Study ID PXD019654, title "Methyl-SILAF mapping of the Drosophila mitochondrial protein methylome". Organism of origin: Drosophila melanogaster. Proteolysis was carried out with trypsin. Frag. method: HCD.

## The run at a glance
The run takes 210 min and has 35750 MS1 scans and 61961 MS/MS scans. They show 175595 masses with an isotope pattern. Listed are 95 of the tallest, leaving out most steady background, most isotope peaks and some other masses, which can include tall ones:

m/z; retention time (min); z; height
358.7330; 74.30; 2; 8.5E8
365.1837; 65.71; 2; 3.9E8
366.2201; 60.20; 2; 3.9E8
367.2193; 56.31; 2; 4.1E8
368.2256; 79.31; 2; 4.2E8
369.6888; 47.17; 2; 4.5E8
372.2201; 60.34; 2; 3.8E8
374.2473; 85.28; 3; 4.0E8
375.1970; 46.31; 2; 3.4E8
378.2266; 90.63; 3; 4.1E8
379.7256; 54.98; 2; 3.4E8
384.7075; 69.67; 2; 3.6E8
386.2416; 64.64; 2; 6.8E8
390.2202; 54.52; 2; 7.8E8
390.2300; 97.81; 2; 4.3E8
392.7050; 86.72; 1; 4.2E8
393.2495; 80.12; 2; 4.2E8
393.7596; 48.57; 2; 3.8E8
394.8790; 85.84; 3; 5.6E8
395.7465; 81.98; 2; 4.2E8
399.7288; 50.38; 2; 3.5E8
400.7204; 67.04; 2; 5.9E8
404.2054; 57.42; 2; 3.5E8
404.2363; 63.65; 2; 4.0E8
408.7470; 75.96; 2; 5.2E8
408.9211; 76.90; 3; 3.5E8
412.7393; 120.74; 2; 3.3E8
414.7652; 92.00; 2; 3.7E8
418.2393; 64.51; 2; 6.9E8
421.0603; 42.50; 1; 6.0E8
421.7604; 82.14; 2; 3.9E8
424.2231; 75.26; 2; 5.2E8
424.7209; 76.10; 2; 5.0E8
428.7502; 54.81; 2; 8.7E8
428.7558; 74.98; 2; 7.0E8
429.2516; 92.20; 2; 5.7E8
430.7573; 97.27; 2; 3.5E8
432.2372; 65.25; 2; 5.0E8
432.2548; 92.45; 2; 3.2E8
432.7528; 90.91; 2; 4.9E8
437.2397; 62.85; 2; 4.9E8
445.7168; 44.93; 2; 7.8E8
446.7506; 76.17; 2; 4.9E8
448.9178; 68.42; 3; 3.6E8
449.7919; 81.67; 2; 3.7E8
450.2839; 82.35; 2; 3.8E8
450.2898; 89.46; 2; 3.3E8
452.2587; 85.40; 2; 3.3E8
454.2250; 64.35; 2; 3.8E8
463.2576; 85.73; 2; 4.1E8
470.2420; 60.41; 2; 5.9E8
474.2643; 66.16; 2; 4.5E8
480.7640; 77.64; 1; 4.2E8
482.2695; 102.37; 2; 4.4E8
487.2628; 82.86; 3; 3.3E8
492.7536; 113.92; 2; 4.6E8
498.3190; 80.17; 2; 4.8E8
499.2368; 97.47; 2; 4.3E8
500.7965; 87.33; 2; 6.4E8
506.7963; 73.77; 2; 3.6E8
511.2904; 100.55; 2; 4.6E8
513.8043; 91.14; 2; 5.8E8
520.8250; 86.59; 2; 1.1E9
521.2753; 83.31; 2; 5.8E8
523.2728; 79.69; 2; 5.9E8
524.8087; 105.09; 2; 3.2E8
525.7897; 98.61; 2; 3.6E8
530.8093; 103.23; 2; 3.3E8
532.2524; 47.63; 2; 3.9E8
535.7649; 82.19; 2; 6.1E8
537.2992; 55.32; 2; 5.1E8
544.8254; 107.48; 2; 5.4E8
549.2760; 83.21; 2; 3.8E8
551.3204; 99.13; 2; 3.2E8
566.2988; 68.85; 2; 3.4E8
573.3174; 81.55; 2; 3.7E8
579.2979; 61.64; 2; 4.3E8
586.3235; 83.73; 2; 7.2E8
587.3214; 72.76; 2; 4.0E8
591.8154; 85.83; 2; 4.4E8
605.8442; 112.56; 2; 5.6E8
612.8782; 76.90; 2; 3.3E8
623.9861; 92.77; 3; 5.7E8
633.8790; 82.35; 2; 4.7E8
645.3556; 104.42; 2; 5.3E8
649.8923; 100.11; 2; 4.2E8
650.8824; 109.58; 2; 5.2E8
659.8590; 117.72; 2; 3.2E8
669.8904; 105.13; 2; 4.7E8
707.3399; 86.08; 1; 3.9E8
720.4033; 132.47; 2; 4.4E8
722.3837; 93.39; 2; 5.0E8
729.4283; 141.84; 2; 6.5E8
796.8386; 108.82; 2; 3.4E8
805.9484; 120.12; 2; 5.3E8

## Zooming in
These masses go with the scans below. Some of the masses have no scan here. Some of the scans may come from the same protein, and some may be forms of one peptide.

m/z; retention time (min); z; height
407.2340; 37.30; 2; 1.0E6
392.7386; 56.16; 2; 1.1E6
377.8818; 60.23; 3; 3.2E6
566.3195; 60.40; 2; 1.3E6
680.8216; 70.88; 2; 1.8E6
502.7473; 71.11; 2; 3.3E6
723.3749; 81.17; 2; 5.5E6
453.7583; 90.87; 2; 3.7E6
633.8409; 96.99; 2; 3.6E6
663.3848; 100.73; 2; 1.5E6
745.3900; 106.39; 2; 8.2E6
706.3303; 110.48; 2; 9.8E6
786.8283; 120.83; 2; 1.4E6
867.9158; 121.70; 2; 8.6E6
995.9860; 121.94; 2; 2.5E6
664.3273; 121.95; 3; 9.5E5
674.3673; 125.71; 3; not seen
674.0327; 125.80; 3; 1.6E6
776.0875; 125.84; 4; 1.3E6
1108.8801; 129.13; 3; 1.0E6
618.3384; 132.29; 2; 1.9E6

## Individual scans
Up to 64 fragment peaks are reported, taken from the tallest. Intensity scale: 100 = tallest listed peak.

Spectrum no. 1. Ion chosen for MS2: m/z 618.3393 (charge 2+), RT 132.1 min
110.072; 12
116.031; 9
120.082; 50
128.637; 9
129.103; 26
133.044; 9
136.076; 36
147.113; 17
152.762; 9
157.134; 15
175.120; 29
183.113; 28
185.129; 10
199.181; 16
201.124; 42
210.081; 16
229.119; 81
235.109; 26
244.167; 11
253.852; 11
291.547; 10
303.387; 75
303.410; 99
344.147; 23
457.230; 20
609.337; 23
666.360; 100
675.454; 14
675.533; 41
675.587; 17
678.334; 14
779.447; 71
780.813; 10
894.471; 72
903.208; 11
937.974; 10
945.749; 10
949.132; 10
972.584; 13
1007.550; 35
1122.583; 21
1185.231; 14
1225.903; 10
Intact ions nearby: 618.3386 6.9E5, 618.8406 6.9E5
Putative IDs:
1) LDLDLGSSLFR (0.99)
What each peak is: 666.36 [y6], 229.12 [b2], 894.47 [y8], 779.45 [y7], 120.08 [imm F], 201.12 [a2], 1007.55 [y9], 175.12 [y1], 344.15 [int. DLD], 609.34 [y5], 1122.58 [y10], 457.23 [b4]

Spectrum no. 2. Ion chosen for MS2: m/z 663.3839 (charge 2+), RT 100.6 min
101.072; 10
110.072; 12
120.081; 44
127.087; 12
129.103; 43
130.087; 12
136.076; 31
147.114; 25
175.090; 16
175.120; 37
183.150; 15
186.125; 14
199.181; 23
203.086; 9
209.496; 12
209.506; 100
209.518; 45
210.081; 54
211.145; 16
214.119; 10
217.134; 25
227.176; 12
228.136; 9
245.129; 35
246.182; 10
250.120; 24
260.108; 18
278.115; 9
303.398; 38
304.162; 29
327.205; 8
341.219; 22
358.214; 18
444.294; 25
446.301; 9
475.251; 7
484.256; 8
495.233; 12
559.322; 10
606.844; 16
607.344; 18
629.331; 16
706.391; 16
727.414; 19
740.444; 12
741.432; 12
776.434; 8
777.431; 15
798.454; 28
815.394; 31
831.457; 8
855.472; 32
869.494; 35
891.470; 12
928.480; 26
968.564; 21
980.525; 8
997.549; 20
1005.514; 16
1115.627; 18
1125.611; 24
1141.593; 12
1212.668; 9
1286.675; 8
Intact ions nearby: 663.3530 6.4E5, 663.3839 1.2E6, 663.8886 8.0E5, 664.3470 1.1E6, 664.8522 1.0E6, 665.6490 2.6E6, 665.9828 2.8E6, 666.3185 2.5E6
Putative IDs:
1) IPFINSAHSLVK (0.99)
What each peak is: 120.08 [imm F], 129.10 [y1-H2O], 855.47 [y8], 147.11 [y1], 968.56 [y9], 358.21 [b3], 607.34 [y11++ isotope], 1115.63 [y10], 211.15 [b2], 606.84 [y11++], 183.15 [a2], 130.09 [y1-NH3], 741.43 [y7], 110.07 [imm H], 246.18 [y2], 446.30 [y4], 484.26 [b9++], 475.25 [b9-H2O++]
Apparently also in the isolation window: AMGAQAAYIYIR (2+), giving 175.12 [y1], 203.09 [b2], 260.11 [b3], 727.41 [y5], 798.45 [y6], 869.49 [y7], 997.55 [y8], 1125.61 [y10]

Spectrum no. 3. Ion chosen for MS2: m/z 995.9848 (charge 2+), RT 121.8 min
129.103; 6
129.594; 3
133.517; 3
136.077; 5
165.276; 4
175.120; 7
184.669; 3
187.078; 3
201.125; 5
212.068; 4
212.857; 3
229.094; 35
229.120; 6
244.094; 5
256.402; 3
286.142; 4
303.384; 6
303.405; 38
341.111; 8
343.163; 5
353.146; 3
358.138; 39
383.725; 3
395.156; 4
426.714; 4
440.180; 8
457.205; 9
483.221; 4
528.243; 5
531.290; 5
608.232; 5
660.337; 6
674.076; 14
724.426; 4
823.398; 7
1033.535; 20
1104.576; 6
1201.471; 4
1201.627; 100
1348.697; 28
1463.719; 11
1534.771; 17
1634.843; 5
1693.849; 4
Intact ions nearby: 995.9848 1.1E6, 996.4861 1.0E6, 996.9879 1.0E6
Putative IDs:
1) NNEVADFPAPIYELNER (0.99)
What each peak is: 1201.63 [y10], 358.14 [b3], 229.09 [b2], 1348.70 [y11], 1033.54 [y8], 1534.77 [y13], 1463.72 [y12], 457.21 [b4], 341.11 [b3-NH3], 440.18 [b4-NH3], 823.40 [y6], 175.12 [y1], 229.12 [int. EV], 660.34 [y5], 1104.58 [y9], 528.24 [b5], 201.13 [int. EV-CO], 244.09 [int. NE], 136.08 [imm Y], 343.16 [int. NEV], 531.29 [y4], 212.07 [b2-NH3], 286.14 [int. VAD]

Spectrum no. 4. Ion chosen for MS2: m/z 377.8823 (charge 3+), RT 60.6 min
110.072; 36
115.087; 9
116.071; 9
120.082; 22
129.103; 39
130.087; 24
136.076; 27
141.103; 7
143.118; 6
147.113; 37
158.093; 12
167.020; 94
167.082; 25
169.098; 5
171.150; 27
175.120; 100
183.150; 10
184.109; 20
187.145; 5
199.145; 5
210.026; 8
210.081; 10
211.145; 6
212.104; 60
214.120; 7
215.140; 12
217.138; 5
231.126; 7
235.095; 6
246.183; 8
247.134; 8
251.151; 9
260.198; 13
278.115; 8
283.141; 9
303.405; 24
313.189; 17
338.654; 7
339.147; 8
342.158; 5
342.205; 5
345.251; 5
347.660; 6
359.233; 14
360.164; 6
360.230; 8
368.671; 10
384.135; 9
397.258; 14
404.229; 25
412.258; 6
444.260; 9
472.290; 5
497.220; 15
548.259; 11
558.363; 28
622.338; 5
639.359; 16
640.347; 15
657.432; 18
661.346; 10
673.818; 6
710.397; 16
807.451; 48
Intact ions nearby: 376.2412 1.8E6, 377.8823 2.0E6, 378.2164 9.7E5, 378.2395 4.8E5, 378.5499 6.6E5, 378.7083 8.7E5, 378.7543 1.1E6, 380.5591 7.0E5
Putative IDs:
1) LPNPANQHLK (0.99)
What each peak is: 807.45 [y7], 129.10 [y1-H2O], 147.11 [y1], 110.07 [imm H], 404.23 [y7++], 130.09 [y1-NH3], 639.36 [y5], 710.40 [y6], 397.26 [y3], 260.20 [y2], 548.26 [int. PANQH], 661.35 [int. PANQHL], 183.15 [a2], 283.14 [int. NPA], 211.15 [b2], 622.34 [y5-NH3]

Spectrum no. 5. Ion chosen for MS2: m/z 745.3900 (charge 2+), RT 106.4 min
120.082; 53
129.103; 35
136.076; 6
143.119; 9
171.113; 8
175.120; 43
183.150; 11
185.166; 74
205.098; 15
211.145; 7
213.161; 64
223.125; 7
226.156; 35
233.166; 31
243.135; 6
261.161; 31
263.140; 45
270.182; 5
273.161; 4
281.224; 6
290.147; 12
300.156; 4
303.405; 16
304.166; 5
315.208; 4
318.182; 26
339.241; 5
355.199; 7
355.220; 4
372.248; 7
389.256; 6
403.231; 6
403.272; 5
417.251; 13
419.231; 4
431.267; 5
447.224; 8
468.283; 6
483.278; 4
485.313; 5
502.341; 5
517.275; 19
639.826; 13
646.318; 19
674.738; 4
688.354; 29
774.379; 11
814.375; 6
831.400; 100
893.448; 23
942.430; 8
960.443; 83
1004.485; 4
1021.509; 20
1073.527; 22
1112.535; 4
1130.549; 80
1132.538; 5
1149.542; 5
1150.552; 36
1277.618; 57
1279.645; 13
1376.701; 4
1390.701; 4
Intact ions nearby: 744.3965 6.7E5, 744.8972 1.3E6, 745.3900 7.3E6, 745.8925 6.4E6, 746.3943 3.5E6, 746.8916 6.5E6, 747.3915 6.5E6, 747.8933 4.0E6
Putative IDs:
1) VLFGLEGQENIDR (0.99)
What each peak is: 831.40 [y7], 960.44 [y8], 1130.55 [y10], 185.17 [a2], 213.16 [b2], 1277.62 [y11], 120.08 [imm F], 175.12 [y1], 233.17 [int. LF-CO], 261.16 [int. LF], 318.18 [int. LFG], 1073.53 [y9], 646.32 [y5], 517.28 [y4], 205.10 [int. FG], 417.25 [b4], 290.15 [y2], 774.38 [y6], 143.12 [int. GL-CO], 942.43 [y8-H2O], 171.11 [int. GL], 447.22 [int. FGLE], 814.38 [y7-NH3], 403.23 [y3], 389.26 [a4], 243.14 [int. LE], 431.27 [int. LFGL], 300.16 [int. GLE], 1112.54 [y10-H2O], 1390.70 [y12]

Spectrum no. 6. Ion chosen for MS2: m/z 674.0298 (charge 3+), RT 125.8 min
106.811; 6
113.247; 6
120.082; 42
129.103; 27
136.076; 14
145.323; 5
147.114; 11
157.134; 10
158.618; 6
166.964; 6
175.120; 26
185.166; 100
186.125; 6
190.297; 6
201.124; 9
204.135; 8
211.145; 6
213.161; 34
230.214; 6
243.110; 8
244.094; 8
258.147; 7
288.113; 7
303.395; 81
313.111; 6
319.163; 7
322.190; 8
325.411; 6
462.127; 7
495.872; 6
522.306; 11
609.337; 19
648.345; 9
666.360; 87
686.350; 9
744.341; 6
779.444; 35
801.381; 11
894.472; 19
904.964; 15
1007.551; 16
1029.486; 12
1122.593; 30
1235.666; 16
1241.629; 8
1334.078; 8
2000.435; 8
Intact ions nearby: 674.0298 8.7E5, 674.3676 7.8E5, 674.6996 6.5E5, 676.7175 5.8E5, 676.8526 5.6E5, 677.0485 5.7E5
Against scan 1, this peptide measures about 784.40 Da heavier. The peaks in common include that scan's y1, y5, y6, y7, y8, y9 and y10.
Putative IDs:
1) LVSNNEKLDLDLGSSLFR (0.99)
What each peak is: 185.17 [a2], 666.36 [y6], 120.08 [imm F], 779.44 [y7], 213.16 [b2], 1122.59 [y10], 175.12 [y1], 894.47 [y8], 609.34 [y5], 1007.55 [y9], 1235.67 [y11], 522.31 [y4], 648.35 [y6-H2O], 201.12 [int. SL], 244.09 [int. NE], 322.19 [y2], 258.15 [int. EK]

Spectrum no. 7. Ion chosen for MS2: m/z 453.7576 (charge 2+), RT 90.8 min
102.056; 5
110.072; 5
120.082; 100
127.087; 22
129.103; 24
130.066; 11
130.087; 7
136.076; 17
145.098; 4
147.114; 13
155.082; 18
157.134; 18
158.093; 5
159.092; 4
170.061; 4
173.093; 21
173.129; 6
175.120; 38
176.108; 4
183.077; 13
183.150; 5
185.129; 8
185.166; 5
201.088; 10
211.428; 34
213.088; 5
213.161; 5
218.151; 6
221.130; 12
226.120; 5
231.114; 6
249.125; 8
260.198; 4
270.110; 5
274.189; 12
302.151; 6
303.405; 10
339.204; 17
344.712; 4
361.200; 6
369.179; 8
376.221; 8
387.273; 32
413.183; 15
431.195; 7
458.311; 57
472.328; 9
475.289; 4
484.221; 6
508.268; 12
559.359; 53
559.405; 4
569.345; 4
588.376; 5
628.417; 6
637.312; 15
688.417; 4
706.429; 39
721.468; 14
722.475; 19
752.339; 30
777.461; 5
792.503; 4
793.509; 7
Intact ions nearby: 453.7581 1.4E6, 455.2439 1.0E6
Putative IDs:
1) EAFTALVR (0.99)
What each peak is: 120.08 [imm F], 458.31 [y4], 559.36 [y5], 706.43 [y6], 175.12 [y1], 387.27 [y3], 173.09 [a2], 157.13 [int. AL-CO], 183.08 [b2-H2O], 274.19 [y2], 221.13 [int. FT-CO], 201.09 [b2], 249.13 [int. FT], 185.13 [int. AL], 431.20 [b4-H2O], 231.11 [int. FT-H2O], 185.17 [int. LV-CO], 777.46 [y7], 158.09 [y1-NH3], 102.06 [a1], 213.16 [int. LV], 688.42 [y6-H2O], 344.71 [y6-H2O++]
Apparently also in the isolation window: GPDEFWR (2+), giving 155.08 [b2], 270.11 [b3], 361.20 [y2], 508.27 [y3], 637.31 [y4], 752.34 [y5]

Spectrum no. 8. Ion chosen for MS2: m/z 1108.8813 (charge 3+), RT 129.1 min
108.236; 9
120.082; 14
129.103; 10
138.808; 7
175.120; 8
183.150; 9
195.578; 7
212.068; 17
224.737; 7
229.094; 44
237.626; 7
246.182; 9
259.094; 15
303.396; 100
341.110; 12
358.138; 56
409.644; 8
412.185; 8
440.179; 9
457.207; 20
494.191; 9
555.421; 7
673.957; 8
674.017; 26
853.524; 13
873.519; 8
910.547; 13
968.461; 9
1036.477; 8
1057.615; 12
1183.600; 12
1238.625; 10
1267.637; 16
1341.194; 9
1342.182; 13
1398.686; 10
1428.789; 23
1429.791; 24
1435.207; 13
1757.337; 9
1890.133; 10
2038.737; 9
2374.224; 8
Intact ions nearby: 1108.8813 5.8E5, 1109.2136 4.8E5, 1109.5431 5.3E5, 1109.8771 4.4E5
Putative IDs:
1) NNEVADFPAPIYELNERNPEFNVNYQVK via the M+1 peak (0.90)
What each peak is: 358.14 [b3], 229.09 [b2], 457.21 [b4], 212.07 [b2-NH3], 1267.64 [y21++], 120.08 [imm F], 1183.60 [y19++], 341.11 [b3-NH3], 129.10 [y1-H2O], 1398.69 [y23++], 440.18 [b4-NH3], 246.18 [y2]

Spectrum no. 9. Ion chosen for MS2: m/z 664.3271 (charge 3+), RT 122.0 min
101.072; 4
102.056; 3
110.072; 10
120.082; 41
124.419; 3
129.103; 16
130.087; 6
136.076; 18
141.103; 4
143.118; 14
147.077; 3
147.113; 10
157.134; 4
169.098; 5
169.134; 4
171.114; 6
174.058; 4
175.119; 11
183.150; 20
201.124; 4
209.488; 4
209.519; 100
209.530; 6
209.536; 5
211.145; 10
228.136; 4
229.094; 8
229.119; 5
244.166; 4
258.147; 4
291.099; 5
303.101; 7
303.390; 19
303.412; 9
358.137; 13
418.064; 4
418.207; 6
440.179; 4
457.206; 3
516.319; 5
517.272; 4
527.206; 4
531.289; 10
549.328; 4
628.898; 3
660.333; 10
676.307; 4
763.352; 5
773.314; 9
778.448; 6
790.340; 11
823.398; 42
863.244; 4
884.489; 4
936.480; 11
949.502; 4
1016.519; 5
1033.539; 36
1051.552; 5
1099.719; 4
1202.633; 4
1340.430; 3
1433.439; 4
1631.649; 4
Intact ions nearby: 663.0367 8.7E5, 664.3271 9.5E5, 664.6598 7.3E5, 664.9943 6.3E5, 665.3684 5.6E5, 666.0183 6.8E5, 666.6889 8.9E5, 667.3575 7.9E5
Same neutral mass as scan 3, at another charge and at about the same time. The peaks in common include that scan's b2, b3, b4, y1, y4, y5, y6 and y8.
Putative IDs:
1) NNEVADFPAPIYELNER (0.99)
What each peak is: 823.40 [y6], 120.08 [imm F], 1033.54 [y8], 136.08 [imm Y], 358.14 [b3], 175.12 [y1], 790.34 [b7], 936.48 [y7], 660.33 [y5], 531.29 [y4], 773.31 [b7-NH3], 229.09 [b2], 418.21 [y3], 440.18 [b4-NH3], 517.27 [y8++], 457.21 [b4], 102.06 [imm E]

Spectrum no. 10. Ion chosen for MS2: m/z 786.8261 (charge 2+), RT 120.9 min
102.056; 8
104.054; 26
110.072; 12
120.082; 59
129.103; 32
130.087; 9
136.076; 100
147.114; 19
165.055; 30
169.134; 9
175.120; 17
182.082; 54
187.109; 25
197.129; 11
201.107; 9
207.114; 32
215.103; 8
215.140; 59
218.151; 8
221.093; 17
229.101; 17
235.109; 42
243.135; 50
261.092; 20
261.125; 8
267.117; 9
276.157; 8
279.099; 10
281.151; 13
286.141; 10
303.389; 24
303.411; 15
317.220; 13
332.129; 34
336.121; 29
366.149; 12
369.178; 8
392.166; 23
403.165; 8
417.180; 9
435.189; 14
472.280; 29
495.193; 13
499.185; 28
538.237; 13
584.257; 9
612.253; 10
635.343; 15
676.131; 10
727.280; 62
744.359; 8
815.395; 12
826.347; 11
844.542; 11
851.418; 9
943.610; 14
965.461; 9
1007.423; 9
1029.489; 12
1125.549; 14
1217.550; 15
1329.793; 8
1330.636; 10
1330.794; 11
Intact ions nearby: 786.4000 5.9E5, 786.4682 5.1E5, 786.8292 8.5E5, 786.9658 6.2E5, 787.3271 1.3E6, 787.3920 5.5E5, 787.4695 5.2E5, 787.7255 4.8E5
Putative IDs:
1) AYMEAPMYGYDVY (0.99)
What each peak is: 136.08 [imm Y], 727.28 [int. PMYGYD], 182.08 [y1], 235.11 [b2], 332.13 [int. MEA], 207.11 [a2], 336.12 [int. GYD], 499.19 [int. YGYD], 104.05 [imm M], 392.17 [int. PMY], 435.19 [int. GYDV], 281.15 [y2], 495.19 [b4], 366.15 [b3], 612.25 [int. PMYGY], 1007.42 [y8], 102.06 [imm E]

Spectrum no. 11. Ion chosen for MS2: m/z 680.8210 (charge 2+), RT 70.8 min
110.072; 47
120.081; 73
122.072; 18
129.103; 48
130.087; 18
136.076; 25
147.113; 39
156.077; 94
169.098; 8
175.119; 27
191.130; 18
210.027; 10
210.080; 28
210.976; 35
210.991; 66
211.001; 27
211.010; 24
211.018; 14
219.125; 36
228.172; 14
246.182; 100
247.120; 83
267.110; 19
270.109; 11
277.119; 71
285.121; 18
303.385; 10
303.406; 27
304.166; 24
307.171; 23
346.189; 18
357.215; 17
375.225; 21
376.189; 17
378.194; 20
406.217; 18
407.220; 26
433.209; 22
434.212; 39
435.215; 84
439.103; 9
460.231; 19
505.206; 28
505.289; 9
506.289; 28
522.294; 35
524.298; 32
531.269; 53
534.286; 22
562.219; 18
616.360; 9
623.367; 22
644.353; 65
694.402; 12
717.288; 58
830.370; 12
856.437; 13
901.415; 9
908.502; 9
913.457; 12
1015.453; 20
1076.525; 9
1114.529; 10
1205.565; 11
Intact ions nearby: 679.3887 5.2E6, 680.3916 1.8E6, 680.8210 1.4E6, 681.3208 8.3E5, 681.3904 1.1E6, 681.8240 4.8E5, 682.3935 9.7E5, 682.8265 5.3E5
Putative IDs:
1) TMLNPDQGQSNR (0.45)
2) none of these (0.55)
What each peak is: 175.12 [y1], 1015.45 [y9], 460.23 [b4], 376.19 [y3], 901.42 [y8]

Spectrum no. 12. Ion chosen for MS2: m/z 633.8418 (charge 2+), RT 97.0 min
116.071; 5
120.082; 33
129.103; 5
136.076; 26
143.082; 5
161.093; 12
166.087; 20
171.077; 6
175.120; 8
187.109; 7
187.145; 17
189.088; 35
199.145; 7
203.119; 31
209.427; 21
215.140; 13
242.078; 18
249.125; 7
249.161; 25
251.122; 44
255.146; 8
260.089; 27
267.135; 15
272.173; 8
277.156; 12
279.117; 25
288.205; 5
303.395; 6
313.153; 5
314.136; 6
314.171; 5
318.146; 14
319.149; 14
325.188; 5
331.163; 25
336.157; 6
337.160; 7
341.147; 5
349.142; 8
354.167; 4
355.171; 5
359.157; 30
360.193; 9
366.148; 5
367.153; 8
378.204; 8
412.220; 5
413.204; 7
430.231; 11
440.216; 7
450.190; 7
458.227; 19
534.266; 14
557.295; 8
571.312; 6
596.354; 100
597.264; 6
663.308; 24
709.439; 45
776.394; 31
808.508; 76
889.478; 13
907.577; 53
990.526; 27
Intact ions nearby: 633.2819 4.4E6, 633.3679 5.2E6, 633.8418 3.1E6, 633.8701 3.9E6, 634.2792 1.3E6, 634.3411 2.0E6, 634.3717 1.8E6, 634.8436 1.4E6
Putative IDs:
1) YLTLLESSNAR (0.99)
What each peak is: 776.39 [y7], 990.53 [y9], 136.08 [imm Y], 249.16 [a2], 663.31 [y6], 534.27 [y5], 889.48 [y8], 277.16 [b2], 175.12 [y1], 378.20 [b3]
Apparently also in the isolation window: GSDVVVIPAGVPR (2+), giving 260.09 [b3], 272.17 [y2], 359.16 [b4], 458.23 [b5], 557.30 [b6], 596.35 [y6], 709.44 [y7], 808.51 [y8], 907.58 [y9]

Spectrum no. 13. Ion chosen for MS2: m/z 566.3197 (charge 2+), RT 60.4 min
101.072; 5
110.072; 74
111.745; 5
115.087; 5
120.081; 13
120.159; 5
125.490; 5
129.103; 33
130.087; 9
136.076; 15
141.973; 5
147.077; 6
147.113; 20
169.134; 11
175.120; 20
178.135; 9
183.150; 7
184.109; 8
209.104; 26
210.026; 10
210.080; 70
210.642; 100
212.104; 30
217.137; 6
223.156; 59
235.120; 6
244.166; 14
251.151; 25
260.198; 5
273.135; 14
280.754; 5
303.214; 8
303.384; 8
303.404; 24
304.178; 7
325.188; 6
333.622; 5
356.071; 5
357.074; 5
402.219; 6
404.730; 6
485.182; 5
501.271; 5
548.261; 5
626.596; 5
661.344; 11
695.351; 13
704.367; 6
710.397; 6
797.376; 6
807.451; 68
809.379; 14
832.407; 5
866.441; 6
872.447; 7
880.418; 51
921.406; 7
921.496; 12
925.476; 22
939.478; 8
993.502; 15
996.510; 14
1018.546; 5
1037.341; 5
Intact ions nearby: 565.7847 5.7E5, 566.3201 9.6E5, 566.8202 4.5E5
The same neutral mass as scan 4, in a different charge state and at about the same time. Recurring here: scan 4's y1, y2, y6 and y7.
Putative IDs:
1) LPNPANQHLK (0.99)
What each peak is: 110.07 [imm H], 807.45 [y7], 129.10 [y1-H2O], 147.11 [y1], 921.50 [y8], 661.34 [int. PANQHL], 130.09 [y1-NH3], 183.15 [a2], 872.45 [b8], 710.40 [y6], 325.19 [b3], 548.26 [int. PANQH], 101.07 [imm Q], 260.20 [y2], 1018.55 [y9]

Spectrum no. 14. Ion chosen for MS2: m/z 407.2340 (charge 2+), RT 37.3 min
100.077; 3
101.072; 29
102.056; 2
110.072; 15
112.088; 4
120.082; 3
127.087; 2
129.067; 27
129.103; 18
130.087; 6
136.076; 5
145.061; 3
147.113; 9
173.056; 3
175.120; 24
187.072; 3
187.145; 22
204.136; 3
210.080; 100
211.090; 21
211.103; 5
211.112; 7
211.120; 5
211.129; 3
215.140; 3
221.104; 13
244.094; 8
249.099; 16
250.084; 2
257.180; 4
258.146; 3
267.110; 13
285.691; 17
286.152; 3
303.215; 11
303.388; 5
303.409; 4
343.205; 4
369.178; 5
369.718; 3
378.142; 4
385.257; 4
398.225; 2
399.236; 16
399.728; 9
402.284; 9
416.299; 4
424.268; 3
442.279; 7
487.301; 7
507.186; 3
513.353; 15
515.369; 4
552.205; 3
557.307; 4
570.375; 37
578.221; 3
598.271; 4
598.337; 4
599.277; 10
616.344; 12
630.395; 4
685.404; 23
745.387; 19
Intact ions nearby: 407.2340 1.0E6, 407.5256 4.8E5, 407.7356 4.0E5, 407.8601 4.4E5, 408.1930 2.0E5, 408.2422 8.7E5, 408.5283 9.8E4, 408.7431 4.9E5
Putative IDs:
1) GADGPLRK (0.99)
What each peak is: 570.38 [y5], 101.07 [a2], 129.07 [b2], 685.40 [y6], 129.10 [y1-H2O], 285.69 [y5++], 513.35 [y4], 303.22 [y2], 147.11 [y1], 244.09 [b3], 130.09 [y1-NH3], 257.18 [y4++], 416.30 [y3], 343.21 [y6++], 112.09 [imm R-NH3], 424.27 [int. GPLR], 369.72 [y7-H2O++], 398.23 [precursor-H2O++]

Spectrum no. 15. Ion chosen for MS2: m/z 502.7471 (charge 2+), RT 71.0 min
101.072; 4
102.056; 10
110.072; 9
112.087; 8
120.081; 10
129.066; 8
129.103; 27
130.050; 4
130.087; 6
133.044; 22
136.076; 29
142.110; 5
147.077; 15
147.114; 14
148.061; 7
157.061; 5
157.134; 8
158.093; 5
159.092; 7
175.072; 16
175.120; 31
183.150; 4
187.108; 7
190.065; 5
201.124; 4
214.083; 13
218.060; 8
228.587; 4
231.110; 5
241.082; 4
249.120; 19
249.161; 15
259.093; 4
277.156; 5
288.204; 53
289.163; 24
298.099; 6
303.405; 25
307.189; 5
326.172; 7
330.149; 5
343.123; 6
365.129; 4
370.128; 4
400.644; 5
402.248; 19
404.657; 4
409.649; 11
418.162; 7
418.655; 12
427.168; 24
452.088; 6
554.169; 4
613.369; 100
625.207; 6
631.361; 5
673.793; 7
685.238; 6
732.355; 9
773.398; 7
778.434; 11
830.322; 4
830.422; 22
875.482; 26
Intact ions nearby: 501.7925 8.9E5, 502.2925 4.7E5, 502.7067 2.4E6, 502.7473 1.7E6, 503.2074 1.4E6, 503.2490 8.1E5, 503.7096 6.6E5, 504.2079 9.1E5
Putative IDs:
1) SSGC[Carbamidomethyl]PIDLR (0.99)
What each peak is: 613.37 [y5], 288.20 [y2], 175.12 [y1], 133.04 [imm C(cam)], 830.42 [y7], 175.07 [b2], 147.08 [a2], 214.08 [b3-H2O], 112.09 [imm R-NH3], 773.40 [y6], 326.17 [int. PID], 157.06 [b2-H2O], 307.19 [y5++], 158.09 [y1-NH3]

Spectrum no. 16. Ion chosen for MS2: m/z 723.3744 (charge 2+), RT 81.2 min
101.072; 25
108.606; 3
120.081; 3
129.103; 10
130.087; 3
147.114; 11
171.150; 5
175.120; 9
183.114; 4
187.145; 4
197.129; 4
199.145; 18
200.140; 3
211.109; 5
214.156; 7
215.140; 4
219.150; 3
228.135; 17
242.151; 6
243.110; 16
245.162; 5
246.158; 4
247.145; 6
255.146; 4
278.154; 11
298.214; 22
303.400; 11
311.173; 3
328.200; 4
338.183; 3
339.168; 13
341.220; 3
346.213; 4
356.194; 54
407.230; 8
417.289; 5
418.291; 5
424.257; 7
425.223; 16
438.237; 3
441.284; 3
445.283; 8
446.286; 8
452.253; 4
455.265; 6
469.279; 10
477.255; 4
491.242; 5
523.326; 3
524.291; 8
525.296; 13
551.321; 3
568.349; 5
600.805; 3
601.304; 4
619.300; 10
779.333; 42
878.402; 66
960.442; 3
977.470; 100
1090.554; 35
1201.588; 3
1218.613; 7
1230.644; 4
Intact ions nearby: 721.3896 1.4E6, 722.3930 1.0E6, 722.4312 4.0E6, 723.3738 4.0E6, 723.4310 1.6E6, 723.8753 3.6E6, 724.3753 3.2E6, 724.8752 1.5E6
Putative IDs:
1) LNQIVVC[Carbamidomethyl]QNMAR (0.99)
What each peak is: 977.47 [y8], 878.40 [y7], 356.19 [b3], 779.33 [y6], 1090.55 [y9], 101.07 [imm Q], 199.15 [int. VV], 228.14 [b2], 243.11 [int. NQ], 339.17 [b3-NH3], 619.30 [y5], 469.28 [b4], 175.12 [y1], 214.16 [int. QI-CO], 1218.61 [y10], 455.27 [int. NQIV], 242.15 [int. QI], 491.24 [y4], 171.15 [int. VV-CO], 211.11 [b2-NH3], 568.35 [b5], 246.16 [y2], 328.20 [a3], 452.25 [b4-NH3], 441.28 [a4], 1201.59 [y10-NH3], 960.44 [y8-NH3], 341.22 [int. QIV], 200.14 [a2], 338.18 [b3-H2O], 551.32 [b5-NH3]

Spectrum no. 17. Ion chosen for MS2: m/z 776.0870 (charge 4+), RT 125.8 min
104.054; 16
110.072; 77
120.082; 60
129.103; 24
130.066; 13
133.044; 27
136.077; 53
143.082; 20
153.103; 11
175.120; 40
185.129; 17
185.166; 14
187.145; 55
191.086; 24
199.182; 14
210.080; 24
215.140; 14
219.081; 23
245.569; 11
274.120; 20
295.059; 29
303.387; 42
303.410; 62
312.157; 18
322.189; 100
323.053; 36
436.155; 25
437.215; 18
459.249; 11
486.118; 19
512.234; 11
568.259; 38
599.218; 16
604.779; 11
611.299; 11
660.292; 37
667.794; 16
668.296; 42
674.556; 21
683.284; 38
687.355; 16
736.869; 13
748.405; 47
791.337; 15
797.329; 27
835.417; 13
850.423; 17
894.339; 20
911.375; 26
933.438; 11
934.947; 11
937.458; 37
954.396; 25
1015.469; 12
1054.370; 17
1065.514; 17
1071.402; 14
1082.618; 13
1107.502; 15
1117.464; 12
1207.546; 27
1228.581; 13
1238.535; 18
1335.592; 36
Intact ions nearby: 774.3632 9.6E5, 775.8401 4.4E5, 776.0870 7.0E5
Putative IDs:
1) SMVHGVLTHEMIHMFDYC[Carbamidomethyl]NNDMDFR via the M+2 peak (0.99)
What each peak is: 322.19 [y2], 110.07 [imm H], 120.08 [imm F], 136.08 [imm Y], 175.12 [y1], 568.26 [y4], 683.28 [y5], 797.33 [y6], 133.04 [imm C(cam)], 911.38 [y7], 191.09 [a2], 219.08 [b2], 894.34 [y7-NH3], 437.22 [y3], 1054.37 [y8-NH3], 104.05 [imm M], 1071.40 [y8], 736.87 [b13++], 611.30 [b6], 933.44 [b16++], 512.23 [b5]

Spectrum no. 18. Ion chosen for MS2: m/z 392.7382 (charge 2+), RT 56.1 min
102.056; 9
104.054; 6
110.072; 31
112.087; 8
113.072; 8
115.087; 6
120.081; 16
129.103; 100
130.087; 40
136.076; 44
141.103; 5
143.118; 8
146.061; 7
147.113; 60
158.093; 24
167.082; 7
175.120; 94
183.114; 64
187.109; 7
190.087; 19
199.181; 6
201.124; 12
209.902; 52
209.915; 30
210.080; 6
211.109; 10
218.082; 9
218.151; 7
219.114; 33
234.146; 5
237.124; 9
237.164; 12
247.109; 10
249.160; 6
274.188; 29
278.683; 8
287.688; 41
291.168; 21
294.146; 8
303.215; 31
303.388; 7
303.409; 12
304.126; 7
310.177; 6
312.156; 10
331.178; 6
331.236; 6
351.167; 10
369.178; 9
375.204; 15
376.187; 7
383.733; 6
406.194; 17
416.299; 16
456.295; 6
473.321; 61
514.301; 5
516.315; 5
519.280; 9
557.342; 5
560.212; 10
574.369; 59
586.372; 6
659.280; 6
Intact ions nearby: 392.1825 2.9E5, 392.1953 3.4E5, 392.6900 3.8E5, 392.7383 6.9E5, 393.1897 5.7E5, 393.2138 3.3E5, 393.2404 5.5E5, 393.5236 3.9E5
Putative IDs:
1) [Gln->pyro-Glu]-QVTGLKR (0.99)
What each peak is: 175.12 [y1], 183.11 [a2], 473.32 [y4], 574.37 [y5], 287.69 [y5++], 303.22 [y2], 158.09 [y1-NH3], 416.30 [y3], 237.16 [y4++], 312.16 [b3], 351.17 [b4-H2O], 211.11 [b2], 369.18 [b4], 112.09 [imm R-NH3], 278.68 [y5-H2O++], 294.15 [b3-H2O], 383.73 [precursor-H2O++], 456.30 [y4-NH3], 557.34 [y5-NH3]

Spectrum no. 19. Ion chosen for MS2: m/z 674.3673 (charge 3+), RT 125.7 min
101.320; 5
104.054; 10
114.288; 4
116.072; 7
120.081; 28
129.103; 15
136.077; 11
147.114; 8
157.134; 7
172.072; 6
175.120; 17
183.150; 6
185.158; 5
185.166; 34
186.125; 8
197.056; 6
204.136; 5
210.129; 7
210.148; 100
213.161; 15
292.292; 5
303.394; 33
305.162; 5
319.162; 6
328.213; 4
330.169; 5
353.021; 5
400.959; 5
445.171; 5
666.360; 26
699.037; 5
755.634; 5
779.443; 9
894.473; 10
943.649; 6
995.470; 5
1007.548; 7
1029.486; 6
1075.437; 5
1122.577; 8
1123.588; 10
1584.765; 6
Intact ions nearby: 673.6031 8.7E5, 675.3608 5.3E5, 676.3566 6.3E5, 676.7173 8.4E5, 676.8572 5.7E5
Putative IDs:
1) LVSNNEKLDLDLGSSLFR via the M+1 peak (0.90)
What each peak is: 185.17 [a2], 120.08 [imm F], 666.36 [y6], 175.12 [y1], 213.16 [b2], 894.47 [y8], 1123.59 [y10 isotope], 779.44 [y7], 1122.58 [y10], 1007.55 [y9], 305.16 [y2-NH3], 445.17 [int. SNNE]

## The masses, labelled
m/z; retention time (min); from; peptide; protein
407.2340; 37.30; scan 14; GADGPLRK; Idgf4
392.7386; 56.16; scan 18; [Gln->pyro-Glu]-QVTGLKR; Idgf4
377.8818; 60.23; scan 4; LPNPANQHLK; Idgf4
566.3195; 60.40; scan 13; LPNPANQHLK; Idgf4
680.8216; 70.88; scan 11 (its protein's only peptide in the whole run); TMLNPDQGQSNR (only a guess); CG8326-PA (B4F5J1), if the peptide is right (rests on one peptide)
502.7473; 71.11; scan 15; SSGC[Carbamidomethyl]PIDLR; Mitochondrial inner membrane protease ATP23 (Q9VJD0)
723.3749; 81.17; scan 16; LNQIVVC[Carbamidomethyl]QNMAR; Mitochondrial inner membrane protease ATP23 (Q9VJD0)
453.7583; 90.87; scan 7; EAFTALVR; Idgf4
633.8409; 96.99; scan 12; YLTLLESSNAR; Idgf4
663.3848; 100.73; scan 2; IPFINSAHSLVK; Idgf4
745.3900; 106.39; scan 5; VLFGLEGQENIDR; Mitochondrial inner membrane protease ATP23 (Q9VJD0)
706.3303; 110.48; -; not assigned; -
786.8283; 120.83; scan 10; AYMEAPMYGYDVY; Mitochondrial inner membrane protease ATP23 (Q9VJD0)
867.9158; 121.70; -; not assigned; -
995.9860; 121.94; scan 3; NNEVADFPAPIYELNER; Idgf4
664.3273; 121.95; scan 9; NNEVADFPAPIYELNER; Idgf4
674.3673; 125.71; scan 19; LVSNNEKLDLDLGSSLFR via the M+1 peak; Idgf4
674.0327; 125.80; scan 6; LVSNNEKLDLDLGSSLFR; Idgf4
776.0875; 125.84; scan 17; SMVHGVLTHEMIHMFDYC[Carbamidomethyl]NNDMDFR via the M+2 peak; Mitochondrial inner membrane protease ATP23 (Q9VJD0)
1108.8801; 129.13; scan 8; NNEVADFPAPIYELNERNPEFNVNYQVK via the M+1 peak; Idgf4
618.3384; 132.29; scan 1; LDLDLGSSLFR; Idgf4

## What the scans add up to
- Scans 1, 2, 3, 4, 6, 7, 8, 9, 12, 13, 14, 18 and 19: 10 peptides of Chitinase-like protein Idgf4 (Idgf4, Q9W303). These scans cover residues 73-97, 122-144, 195-202, 254-281 and 346-363 of its 442 residues.
- Scans 5, 10, 15, 16 and 17: 5 peptides of Mitochondrial inner membrane protease ATP23 (Dmel\CG5131, Q9VJD0). These scans cover residues 74-86, 112-120, 140-151, 154-178 and 271-283 of its 283 residues.